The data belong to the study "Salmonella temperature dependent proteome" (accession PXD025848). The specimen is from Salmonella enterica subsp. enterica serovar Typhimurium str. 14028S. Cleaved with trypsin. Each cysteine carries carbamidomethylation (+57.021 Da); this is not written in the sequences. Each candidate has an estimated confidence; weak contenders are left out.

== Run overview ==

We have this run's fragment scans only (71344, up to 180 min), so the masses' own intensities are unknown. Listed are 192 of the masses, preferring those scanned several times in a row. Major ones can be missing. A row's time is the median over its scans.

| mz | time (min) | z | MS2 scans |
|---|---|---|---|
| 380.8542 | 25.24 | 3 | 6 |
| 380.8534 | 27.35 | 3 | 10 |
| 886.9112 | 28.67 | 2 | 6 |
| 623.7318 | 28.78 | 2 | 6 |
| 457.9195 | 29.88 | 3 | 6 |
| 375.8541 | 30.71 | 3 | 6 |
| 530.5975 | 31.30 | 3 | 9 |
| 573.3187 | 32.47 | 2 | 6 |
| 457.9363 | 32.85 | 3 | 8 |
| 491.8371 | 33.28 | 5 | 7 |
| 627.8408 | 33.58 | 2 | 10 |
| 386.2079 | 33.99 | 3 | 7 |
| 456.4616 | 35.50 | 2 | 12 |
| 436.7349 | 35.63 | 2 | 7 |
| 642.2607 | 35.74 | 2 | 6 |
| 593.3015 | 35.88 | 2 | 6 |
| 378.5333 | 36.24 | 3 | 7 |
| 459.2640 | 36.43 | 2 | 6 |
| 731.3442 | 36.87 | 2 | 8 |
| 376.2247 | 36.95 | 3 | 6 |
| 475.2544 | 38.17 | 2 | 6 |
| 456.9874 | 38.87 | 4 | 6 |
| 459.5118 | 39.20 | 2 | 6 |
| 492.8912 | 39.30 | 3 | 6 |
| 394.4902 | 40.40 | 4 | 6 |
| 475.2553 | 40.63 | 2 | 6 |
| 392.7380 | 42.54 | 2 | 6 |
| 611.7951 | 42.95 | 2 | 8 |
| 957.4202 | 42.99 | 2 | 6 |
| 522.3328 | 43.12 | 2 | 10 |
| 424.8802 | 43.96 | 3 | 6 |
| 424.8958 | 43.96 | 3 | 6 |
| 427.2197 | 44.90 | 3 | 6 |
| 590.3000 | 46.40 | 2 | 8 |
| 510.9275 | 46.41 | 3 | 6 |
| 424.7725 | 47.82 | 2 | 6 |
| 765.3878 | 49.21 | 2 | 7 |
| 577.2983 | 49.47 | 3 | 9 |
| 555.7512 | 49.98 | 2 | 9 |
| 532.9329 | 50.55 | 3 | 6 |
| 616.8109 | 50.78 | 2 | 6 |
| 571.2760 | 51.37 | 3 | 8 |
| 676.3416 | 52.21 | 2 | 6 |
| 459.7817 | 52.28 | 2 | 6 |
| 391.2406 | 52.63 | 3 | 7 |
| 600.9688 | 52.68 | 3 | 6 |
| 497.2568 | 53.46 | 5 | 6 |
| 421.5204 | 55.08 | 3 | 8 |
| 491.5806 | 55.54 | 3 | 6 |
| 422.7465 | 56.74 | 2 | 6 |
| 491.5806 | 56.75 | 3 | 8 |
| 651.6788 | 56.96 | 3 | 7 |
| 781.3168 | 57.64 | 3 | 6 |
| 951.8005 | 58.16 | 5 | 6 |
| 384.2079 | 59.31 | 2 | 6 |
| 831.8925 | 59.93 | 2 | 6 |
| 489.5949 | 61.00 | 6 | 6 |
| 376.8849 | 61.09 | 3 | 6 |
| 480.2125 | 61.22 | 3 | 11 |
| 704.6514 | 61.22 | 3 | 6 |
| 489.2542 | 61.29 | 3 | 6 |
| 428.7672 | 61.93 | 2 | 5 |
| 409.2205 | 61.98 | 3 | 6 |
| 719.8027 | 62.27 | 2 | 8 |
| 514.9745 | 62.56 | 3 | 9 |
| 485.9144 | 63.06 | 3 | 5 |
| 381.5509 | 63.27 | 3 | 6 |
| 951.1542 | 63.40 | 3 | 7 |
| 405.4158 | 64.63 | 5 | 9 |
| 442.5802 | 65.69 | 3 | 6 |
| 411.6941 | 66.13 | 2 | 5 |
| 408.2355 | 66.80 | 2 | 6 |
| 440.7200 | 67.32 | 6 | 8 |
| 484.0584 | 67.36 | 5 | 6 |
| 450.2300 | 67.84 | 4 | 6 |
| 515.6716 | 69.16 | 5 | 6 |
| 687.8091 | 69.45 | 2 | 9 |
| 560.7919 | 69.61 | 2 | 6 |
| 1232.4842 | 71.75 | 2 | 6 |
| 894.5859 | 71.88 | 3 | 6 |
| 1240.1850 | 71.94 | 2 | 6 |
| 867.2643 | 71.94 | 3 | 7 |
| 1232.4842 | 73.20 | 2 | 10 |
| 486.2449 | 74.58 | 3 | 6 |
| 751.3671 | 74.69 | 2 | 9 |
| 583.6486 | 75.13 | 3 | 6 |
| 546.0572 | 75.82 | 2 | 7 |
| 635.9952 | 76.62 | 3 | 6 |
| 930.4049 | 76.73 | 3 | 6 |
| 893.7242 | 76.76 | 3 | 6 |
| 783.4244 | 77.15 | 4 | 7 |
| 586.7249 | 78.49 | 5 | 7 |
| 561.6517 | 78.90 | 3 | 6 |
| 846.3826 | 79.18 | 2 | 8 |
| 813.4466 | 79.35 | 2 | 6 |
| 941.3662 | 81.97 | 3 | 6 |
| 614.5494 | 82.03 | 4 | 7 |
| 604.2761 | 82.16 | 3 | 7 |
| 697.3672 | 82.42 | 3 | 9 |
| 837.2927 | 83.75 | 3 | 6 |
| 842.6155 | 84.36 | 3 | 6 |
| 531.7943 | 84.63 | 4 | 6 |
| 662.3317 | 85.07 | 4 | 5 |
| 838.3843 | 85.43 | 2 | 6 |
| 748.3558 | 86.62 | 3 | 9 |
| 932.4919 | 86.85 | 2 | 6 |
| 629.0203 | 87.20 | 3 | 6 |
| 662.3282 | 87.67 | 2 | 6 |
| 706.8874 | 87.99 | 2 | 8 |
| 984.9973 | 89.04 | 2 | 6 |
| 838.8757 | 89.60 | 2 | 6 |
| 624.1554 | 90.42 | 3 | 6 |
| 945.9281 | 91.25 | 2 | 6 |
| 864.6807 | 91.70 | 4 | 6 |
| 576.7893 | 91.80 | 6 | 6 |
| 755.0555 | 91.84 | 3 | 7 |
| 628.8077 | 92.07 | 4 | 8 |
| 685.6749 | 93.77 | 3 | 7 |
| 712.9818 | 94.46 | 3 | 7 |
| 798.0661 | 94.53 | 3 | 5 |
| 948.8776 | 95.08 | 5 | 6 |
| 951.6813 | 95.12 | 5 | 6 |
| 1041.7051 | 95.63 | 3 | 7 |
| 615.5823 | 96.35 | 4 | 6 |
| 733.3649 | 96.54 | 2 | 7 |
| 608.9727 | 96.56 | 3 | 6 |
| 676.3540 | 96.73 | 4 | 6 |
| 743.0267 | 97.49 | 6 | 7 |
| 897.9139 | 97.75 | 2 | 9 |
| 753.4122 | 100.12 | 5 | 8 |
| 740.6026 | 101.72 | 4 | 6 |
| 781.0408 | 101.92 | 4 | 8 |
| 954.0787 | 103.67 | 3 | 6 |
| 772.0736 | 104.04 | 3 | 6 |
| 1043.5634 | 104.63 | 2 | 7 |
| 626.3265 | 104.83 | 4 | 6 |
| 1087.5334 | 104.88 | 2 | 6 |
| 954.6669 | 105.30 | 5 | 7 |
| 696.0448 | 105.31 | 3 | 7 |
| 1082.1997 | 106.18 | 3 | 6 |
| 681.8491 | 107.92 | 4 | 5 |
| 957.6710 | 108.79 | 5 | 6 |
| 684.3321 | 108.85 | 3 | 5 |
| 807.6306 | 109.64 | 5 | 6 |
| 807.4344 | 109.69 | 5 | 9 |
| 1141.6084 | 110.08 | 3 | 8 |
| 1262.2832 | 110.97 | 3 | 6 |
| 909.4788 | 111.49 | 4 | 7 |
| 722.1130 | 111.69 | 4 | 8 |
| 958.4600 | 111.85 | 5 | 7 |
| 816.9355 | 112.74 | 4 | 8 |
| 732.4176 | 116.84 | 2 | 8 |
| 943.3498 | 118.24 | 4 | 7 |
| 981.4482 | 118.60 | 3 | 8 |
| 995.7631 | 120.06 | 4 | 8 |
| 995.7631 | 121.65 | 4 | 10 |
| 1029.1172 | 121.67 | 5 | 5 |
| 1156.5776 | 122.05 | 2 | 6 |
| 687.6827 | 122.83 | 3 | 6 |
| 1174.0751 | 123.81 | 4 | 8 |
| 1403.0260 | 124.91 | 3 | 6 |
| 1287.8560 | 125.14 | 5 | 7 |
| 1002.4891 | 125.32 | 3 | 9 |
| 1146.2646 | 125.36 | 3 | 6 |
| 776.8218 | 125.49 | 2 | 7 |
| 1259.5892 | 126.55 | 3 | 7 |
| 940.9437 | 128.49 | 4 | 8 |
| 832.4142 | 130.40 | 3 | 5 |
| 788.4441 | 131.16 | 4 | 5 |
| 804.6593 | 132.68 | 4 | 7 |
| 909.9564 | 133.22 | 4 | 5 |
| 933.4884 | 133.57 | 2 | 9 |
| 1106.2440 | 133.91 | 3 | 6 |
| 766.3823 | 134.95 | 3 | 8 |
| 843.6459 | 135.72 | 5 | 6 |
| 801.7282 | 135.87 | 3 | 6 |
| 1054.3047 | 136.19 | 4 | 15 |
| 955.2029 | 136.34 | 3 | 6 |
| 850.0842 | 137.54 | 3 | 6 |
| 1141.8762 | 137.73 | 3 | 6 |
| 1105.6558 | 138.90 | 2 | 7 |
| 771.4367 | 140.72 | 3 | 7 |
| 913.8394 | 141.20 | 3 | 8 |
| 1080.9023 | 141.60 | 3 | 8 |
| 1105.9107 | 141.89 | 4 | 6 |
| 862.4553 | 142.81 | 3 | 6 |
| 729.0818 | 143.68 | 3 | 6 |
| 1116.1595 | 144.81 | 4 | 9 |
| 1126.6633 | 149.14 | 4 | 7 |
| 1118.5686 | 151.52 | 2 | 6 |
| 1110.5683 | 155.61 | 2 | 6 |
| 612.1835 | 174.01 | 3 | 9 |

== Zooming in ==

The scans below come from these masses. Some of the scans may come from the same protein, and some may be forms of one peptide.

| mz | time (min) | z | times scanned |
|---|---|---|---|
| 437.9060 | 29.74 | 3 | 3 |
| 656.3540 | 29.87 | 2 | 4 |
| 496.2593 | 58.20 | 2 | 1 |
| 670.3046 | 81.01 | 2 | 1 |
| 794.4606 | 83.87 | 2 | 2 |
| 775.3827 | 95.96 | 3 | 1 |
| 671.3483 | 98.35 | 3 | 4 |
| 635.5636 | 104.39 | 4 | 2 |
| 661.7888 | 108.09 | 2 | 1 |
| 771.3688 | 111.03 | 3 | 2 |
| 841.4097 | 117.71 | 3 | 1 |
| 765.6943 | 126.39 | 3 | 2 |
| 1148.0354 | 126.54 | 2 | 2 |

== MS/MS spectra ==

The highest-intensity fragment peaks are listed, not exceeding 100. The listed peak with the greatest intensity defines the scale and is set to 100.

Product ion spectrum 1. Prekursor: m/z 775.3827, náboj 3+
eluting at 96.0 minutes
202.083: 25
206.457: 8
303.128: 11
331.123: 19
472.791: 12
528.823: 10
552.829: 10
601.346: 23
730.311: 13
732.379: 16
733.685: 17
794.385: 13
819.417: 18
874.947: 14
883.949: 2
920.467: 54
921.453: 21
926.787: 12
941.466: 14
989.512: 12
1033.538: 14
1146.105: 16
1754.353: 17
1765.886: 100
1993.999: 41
Assigned peaks: y5 at 601.346, y6 +M at 732.379, y7 +S at 819.417, y8 +T at 920.467, y9 +I at 1033.538, y16 at 1765.886, y18 +LD at 1993.999, b2 +SN at 202.083, b3 +E at 331.123, y16-NH3 2+ at 874.947, a3 at 303.128
Best match: SNELDPVNHGDLITSMGQLQR (highly likely)

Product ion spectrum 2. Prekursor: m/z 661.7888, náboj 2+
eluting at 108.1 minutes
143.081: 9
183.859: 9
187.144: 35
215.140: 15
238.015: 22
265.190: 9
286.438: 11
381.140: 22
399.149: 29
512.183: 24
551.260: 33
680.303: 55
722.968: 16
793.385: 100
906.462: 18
Assigned peaks: y5 at 551.260, y6 +E at 680.303, y7 +L at 793.385, b4 at 399.149, b4-H2O at 381.140, b5-H2O at 512.183
Best match: [Gln->pyro-Glu]-QAESMLESMASR (highly likely)

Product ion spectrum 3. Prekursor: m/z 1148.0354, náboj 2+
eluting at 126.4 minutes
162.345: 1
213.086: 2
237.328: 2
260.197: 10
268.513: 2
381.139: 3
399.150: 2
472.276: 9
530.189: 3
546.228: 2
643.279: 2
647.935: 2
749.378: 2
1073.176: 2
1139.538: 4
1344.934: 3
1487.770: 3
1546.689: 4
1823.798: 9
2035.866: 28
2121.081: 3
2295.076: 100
Assigned peaks: y2 +IK at 260.197, y4 +PD at 472.276, y6 +NY at 749.378, b4 at 399.150, b5 +M at 530.189, b6 +L at 643.279, b14 at 1546.689, b16 +NY at 1823.798, b18 +PD at 2035.866, b4-H2O at 381.139, p-NH3 2+ at 1139.538
Best match: [Gln->pyro-Glu]-QAESMLESMASRIENYPDIK (highly likely)

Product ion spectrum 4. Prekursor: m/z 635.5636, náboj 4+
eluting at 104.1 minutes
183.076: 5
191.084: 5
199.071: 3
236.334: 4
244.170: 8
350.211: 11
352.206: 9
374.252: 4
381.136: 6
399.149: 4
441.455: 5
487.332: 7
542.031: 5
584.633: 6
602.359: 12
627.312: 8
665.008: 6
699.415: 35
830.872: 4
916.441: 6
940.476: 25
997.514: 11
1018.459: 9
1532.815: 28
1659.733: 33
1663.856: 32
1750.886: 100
Assigned peaks: y3 +KAR at 374.252, y4 +I at 487.332, y4 2+ at 244.170, y5 +D at 602.359, y6 +P at 699.415, y6 2+ at 350.211, y13 at 1532.815, y14 +M at 1663.856, y15 +S at 1750.886, y16 2+ +E at 940.476, y16 3+ at 627.312, y17 3+ +L at 665.008, b2-NH3 at 183.076, b4-NH3 at 399.149, b15-H2O at 1659.733, b15-NH3 2+ at 830.872
Best match: QAESMLESMASRIENYPDIKAR (highly likely)

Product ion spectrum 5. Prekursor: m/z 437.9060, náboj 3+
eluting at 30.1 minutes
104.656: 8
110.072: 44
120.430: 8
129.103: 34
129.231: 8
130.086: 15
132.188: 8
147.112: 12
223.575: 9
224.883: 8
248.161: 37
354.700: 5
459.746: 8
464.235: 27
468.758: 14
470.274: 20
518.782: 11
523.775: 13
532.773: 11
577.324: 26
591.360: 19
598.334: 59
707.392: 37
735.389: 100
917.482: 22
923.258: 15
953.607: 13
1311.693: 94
Assigned peaks: y1 +K at 147.112, y2 +T at 248.161, y4 +SE at 464.235, y5 +I at 577.324, b4 at 470.274, b5 +Q at 598.334, b6 +H at 735.389, b9 2+ +ISE at 532.773, y1-H2O at 129.103, y1-NH3 at 130.086, b8-H2O at 917.482, b8-NH3 2+ at 459.746, b9-H2O 2+ at 523.775, a6 at 707.392, imm. H at 110.072
Best match: ARIEQHISETK (almost certain)

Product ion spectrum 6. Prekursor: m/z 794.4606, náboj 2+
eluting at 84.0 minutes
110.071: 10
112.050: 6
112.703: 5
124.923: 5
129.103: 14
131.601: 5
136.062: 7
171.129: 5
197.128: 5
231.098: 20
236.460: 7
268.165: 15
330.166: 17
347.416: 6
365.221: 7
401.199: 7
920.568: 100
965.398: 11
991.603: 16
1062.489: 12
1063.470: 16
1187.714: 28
Assigned peaks: y10 at 920.568, y11 +A at 991.603, y13 +PV at 1187.714, b2 +TE at 231.098, b3 +V at 330.166, b4 +A at 401.199, y1-H2O at 129.103, internal-PV at 197.128, internal-VAP at 268.165, internal-PVAP at 365.221
Best match: TEVAPVAPPAVVAPAAK (highly likely)

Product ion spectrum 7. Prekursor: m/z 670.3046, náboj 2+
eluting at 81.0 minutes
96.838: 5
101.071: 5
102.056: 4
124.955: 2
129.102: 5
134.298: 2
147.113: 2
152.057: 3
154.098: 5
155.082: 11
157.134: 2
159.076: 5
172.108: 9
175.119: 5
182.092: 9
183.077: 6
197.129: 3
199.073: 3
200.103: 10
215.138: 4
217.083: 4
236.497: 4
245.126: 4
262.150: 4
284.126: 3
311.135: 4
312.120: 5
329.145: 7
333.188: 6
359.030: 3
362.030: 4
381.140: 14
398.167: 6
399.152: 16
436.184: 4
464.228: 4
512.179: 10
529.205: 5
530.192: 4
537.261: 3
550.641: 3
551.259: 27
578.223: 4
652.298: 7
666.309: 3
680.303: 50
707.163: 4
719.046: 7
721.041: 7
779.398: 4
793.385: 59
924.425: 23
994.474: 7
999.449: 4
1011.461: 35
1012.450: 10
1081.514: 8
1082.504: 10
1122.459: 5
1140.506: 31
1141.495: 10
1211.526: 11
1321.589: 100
Relative to scan 2, this peptide measures about 17.03 Da heavier. Recurring here: scan 2's y5, y6 and y7.
Assigned peaks: y1 +R at 175.119, y2 +S at 262.150, y3 +A at 333.188, y4 +M at 464.228, y5 +S at 551.259, y6 +E at 680.303, y7 +L at 793.385, y8 +M at 924.425, y9 +S at 1011.461, y10 +E at 1140.506, y11 +A at 1211.526, b2 +QA at 200.103, b3 +E at 329.145, y2-NH3 at 245.126, b2-H2O at 182.092, b2-NH3 at 183.077, b3-H2O at 311.135, b3-NH3 at 312.120, b4-H2O at 398.167, b4-NH3 at 399.152, b5-H2O at 529.205, b5-NH3 at 530.192, a1 at 101.071, a2 at 172.108, internal-AS at 159.076, internal-ES at 217.083, imm. E at 102.056
Best match: QAESMLESMASR (almost certain)

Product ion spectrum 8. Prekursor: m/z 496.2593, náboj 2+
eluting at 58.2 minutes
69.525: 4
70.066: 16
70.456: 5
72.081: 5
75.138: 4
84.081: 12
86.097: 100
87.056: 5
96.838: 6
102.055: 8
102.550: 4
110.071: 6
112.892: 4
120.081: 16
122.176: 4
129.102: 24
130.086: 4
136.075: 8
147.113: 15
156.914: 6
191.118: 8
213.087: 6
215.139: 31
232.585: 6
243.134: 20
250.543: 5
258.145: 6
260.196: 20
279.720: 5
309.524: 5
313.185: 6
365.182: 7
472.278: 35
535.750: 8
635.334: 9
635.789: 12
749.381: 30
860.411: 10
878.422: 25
Compared with scan 3, the neutral mass is about 1303.55 Da lighter. The peaks in common include scan 3's y2, y4 and y6. Shifted by that mass: that scan's b14 to 243.134 (b2 here).
Assigned peaks: y1 +K at 147.113, y2 +I at 260.196, y4 +PD at 472.278, y5 +Y at 635.334, y6 +N at 749.381, y7 +E at 878.422, b2 +IE at 243.134, y1-H2O at 129.102, y1-NH3 at 130.086, y7-H2O at 860.411, a2 at 215.139, internal-PD at 213.087, imm. P at 70.066, imm. K-NH3 at 84.081, imm. L/I at 86.097, imm. N at 87.056, imm. E at 102.055, imm. Y at 136.075
Best match: IENYPDIK (almost certain)

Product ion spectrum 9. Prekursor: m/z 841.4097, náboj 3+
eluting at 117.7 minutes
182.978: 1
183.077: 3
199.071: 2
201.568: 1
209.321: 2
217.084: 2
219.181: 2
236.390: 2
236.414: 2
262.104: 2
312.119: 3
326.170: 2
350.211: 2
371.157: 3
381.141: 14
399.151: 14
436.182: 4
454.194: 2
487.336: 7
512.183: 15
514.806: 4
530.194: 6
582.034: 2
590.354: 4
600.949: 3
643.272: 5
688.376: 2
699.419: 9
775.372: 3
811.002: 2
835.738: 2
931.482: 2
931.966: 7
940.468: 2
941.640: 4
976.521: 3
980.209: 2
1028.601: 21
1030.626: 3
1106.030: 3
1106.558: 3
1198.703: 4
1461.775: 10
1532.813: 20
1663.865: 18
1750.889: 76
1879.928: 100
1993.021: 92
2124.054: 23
Against scan 4, the neutral mass is about 17.02 Da lighter. The peaks in common include scan 4's y4, y6, y6 2+, y13, y14, y15 and y16 2+.
Assigned peaks: y4 at 487.336, y6 +PD at 699.419, y6 2+ at 350.211, y8 +NY at 976.521, y12 at 1461.775, y13 +A at 1532.813, y14 +M at 1663.865, y15 +S at 1750.889, y16 +E at 1879.928, y16 2+ at 940.468, y17 +L at 1993.021, y18 +M at 2124.054, b2 +[Gln->pyro-Glu]-QA at 183.077, b3 +E at 312.119, b4 +S at 399.151, b5 +M at 530.194, b6 +L at 643.272, y16-NH3 2+ at 931.966, b4-H2O at 381.141, b5-H2O at 512.183, a4 at 371.157, p-NH3 3+ at 835.738, internal-PDI at 326.170
Best match: [Gln->pyro-Glu]-QAESMLESMASRIENYPDIKAR (almost certain)

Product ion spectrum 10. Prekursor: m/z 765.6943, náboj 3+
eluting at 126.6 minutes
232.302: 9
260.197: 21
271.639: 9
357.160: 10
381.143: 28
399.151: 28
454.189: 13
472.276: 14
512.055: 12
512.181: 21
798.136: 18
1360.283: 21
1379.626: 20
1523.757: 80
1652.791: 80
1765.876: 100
Same neutral mass as scan 3, in a different charge state and at about the same time. Shared peaks include that scan's b4, y2 and y4.
Assigned peaks: y2 +IK at 260.197, y4 +PD at 472.276, y13 at 1523.757, y14 +E at 1652.791, y15 +L at 1765.876, b4 at 399.151, b4-H2O at 381.143, b5-H2O at 512.181
Best match: [Gln->pyro-Glu]-QAESMLESMASRIENYPDIK (highly likely)

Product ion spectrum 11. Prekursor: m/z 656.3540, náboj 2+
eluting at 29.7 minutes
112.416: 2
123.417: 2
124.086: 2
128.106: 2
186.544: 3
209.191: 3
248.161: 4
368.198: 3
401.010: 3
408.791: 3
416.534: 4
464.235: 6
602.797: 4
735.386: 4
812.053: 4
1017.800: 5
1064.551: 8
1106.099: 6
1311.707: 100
Same neutral mass as scan 5, in a different charge state and at about the same time. The peaks in common include scan 5's b6, y2 and y4.
Assigned peaks: y2 +TK at 248.161, y4 +SE at 464.235, b6 at 735.386, b6 2+ at 368.198, b9 +ISE at 1064.551, p at 1311.707
Best match: ARIEQHISETK (highly likely)

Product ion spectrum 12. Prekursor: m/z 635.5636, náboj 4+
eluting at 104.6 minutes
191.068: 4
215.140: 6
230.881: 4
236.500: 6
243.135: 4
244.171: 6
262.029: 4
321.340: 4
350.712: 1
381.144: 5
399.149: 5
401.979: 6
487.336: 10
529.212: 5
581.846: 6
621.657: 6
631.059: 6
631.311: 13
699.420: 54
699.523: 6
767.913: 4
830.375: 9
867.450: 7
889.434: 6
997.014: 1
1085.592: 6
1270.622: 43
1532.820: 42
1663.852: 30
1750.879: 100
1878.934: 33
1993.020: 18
The same precursor as scan 4 and at about the same time. Shared peaks include scan 4's y4, y4 2+, y6, y13, y14 and y15.
Assigned peaks: y4 at 487.336, y4 2+ at 244.171, y6 +PD at 699.420, y13 at 1532.820, y14 +M at 1663.852, y15 +S at 1750.879, y17 +LE at 1993.020, y17 2+ at 997.014, b4-NH3 at 399.149, b5-H2O at 529.212, b15-H2O 2+ at 830.375, p-H2O 4+ at 631.059, p-NH3 4+ at 631.311, internal-LE-CO at 215.140, internal-LE at 243.135
Best match: QAESMLESMASRIENYPDIKAR (highly likely)

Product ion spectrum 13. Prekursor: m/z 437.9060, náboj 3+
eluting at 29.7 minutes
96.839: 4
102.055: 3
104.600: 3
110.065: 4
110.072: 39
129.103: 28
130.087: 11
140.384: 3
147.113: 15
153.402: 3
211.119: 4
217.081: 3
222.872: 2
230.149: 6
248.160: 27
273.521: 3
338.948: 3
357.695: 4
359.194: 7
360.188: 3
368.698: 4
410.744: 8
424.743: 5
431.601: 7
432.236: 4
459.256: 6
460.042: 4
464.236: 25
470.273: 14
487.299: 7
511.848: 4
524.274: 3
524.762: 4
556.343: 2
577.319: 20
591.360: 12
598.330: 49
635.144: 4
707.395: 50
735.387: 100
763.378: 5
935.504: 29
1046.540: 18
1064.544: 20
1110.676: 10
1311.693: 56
The same precursor as scan 5 and at about the same time. Recurring here: scan 5's b4, b5, b6, y1, y2, y4 and y5.
Assigned peaks: y1 +K at 147.113, y2 +T at 248.160, y4 +SE at 464.236, y5 +I at 577.319, y6 2+ +H at 357.695, b4 at 470.273, b5 +Q at 598.330, b6 +H at 735.387, b7 2+ +I at 424.743, b8 +S at 935.504, b9 +E at 1064.544, y1-H2O at 129.103, y1-NH3 at 130.087, y2-H2O at 230.149, y3-H2O at 359.194, b2-NH3 at 211.119, b8-H2O 2+ at 459.256, b9-H2O at 1046.540, a6 at 707.395, p-NH3 3+ at 432.236, internal-SE at 217.081, imm. E at 102.055, imm. H at 110.072
Best match: ARIEQHISETK (almost certain)

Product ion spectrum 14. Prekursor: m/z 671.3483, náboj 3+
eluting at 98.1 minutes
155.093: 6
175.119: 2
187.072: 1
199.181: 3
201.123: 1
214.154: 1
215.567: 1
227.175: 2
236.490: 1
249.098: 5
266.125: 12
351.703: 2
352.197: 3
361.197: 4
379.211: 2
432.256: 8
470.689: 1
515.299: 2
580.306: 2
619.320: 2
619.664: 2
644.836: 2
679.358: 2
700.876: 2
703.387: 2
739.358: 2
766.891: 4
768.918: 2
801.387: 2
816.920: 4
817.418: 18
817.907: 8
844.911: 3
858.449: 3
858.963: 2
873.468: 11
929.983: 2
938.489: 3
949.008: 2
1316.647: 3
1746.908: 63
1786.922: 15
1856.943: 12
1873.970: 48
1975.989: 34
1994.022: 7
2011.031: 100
Assigned peaks: y1 +R at 175.119, y4 +GIS at 432.256, y6 +RN[Deamidated] at 703.387, y6 2+ at 352.197, y10 2+ at 580.306, y11 2+ +E at 644.836, y13 2+ +ML at 766.891, y14 2+ +T at 817.418, y15 +I at 1746.908, b2 +HQ at 266.125, b3 +I at 379.211, y7-NH3 at 801.387, y16-H2O at 1856.943, b2-NH3 at 249.098, b3-H2O at 361.197
Best match: HQITMLEEVLDRN[Deamidated]GISR (almost certain)

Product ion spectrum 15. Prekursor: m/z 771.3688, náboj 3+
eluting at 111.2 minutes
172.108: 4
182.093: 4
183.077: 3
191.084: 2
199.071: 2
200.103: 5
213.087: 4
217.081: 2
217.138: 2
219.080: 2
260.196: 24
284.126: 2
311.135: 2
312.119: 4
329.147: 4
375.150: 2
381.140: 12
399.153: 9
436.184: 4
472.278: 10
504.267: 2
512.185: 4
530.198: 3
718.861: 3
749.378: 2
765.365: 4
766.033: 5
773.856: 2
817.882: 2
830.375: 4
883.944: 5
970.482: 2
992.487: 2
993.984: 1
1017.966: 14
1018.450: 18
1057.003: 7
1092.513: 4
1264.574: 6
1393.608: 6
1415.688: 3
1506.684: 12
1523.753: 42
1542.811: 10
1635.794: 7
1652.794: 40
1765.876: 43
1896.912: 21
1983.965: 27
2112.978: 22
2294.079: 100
Compared with scan 10, the neutral mass is about 17.02 Da heavier. The peaks in common include that scan's y2, y4, y13, y14 and y15.
Assigned peaks: y2 +IK at 260.196, y4 +PD at 472.278, y6 +NY at 749.378, y12 2+ at 718.861, y13 +S at 1523.753, y14 +E at 1652.794, y15 +L at 1765.876, y16 +M at 1896.912, y17 +S at 1983.965, y17 2+ at 992.487, y18 +E at 2112.978, y18 2+ at 1057.003, y19 2+ +A at 1092.513, b2 +QA at 200.103, b3 +E at 329.147, y14-NH3 at 1635.794, y14-H2O 2+ at 817.882, b2-H2O at 182.093, b2-NH3 at 183.077, b3-H2O at 311.135, b3-NH3 at 312.119, b4-NH3 at 399.153, b5-NH3 at 530.198, b14-NH3 2+ at 773.856, b15-H2O 2+ at 830.375, b18-H2O 2+ at 1017.966, b18-NH3 2+ at 1018.450, a2 at 172.108, p-H2O 3+ at 765.365, internal-SM-CO at 191.084, internal-ES-H2O at 199.071, internal-PD at 213.087, internal-ES at 217.081, internal-SM at 219.080
Best match: QAESMLESMASRIENYPDIK (almost certain)

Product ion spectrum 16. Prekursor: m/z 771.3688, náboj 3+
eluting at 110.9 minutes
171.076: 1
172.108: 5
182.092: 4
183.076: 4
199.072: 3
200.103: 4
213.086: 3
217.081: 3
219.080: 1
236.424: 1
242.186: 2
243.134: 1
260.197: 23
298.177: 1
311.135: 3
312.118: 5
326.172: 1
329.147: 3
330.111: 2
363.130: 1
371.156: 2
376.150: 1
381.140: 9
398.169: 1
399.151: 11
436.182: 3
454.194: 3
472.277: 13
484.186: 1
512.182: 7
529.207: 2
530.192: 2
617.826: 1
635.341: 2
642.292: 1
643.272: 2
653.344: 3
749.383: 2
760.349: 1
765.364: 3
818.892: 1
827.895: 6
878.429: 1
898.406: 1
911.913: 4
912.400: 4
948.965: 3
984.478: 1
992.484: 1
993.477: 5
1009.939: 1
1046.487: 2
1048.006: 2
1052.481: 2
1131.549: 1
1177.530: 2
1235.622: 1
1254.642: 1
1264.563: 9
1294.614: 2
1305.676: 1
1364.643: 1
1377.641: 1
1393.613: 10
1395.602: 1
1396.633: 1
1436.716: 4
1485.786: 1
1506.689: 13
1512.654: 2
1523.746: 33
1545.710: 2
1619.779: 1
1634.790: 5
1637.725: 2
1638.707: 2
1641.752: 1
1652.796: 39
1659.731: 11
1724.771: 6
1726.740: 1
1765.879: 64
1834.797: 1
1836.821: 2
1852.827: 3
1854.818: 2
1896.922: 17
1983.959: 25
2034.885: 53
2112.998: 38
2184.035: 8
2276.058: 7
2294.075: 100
The same precursor as scan 15 and at about the same time. The peaks in common include that scan's y6, y13, y14, y15, y16, y17, y17 2+ and y18.
Assigned peaks: y2 +IK at 260.197, y4 +PD at 472.277, y5 +Y at 635.341, y6 +N at 749.383, y7 +E at 878.429, y10 2+ +SRI at 617.826, y11 +A at 1305.676, y11 2+ at 653.344, y12 +M at 1436.716, y13 +S at 1523.746, y14 +E at 1652.796, y15 +L at 1765.879, y16 +M at 1896.922, y16 2+ at 948.965, y17 +S at 1983.959, y17 2+ at 992.484, y18 +E at 2112.998, y19 +A at 2184.035, b2 +QA at 200.103, b3 +E at 329.147, y2-H2O at 242.186, y14-H2O at 1634.790, y18-H2O 2+ at 1048.006, b2-H2O at 182.092, b2-NH3 at 183.076, b3-H2O at 311.135, b3-NH3 at 312.118, b4-H2O at 398.169, b4-NH3 at 399.151, b5-H2O at 529.207, b5-NH3 at 530.192, b6-H2O at 642.292, b6-NH3 at 643.272, b14-H2O at 1545.710, b16-H2O 2+ at 911.913, b16-NH3 2+ at 912.400, b18-H2O at 2034.885, a2 at 172.108, p-H2O 3+ at 765.364, internal-ES-H2O at 199.072, internal-PD at 213.086, internal-ES at 217.081, internal-SM at 219.080, internal-LE at 243.134, internal-PDI at 326.172, internal-YPD at 376.150
Best match: QAESMLESMASRIENYPDIK (almost certain)

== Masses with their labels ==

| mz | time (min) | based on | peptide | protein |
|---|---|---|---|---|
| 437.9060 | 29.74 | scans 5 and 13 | ARIEQHISETK | yciE |
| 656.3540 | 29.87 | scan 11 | ARIEQHISETK | yciE |
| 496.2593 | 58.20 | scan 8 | IENYPDIK | yciE |
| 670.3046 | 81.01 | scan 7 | QAESMLESMASR | yciE |
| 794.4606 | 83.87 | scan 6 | TEVAPVAPPAVVAPAAK | cheA |
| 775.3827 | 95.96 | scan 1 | SNELDPVNHGDLITSMGQLQR | cheA |
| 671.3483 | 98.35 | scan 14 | HQITMLEEVLDRN[Deamidated]GISR | yciE |
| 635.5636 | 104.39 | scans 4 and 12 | QAESMLESMASRIENYPDIKAR | yciE |
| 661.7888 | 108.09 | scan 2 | [Gln->pyro-Glu]-QAESMLESMASR | yciE |
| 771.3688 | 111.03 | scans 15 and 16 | QAESMLESMASRIENYPDIK | yciE |
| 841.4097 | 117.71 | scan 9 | [Gln->pyro-Glu]-QAESMLESMASRIENYPDIKAR | yciE |
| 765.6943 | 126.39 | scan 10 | [Gln->pyro-Glu]-QAESMLESMASRIENYPDIK | yciE |
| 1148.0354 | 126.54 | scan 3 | [Gln->pyro-Glu]-QAESMLESMASRIENYPDIK | yciE |

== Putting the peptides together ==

- Scans 1 and 6: 2 peptides of Chemotaxis protein CheA (cheA, P09384). These scans cover residues 243-259 and 309-329 of its 671 residues.
- Scans 2, 3, 4, 5, 7, 8, 9, 10, 11, 12, 13, 14, 15 and 16: 6 peptides of Cytoplasmic protein (yciE, A0A0F6B222). These scans cover residues 20-67 of its 168 residues.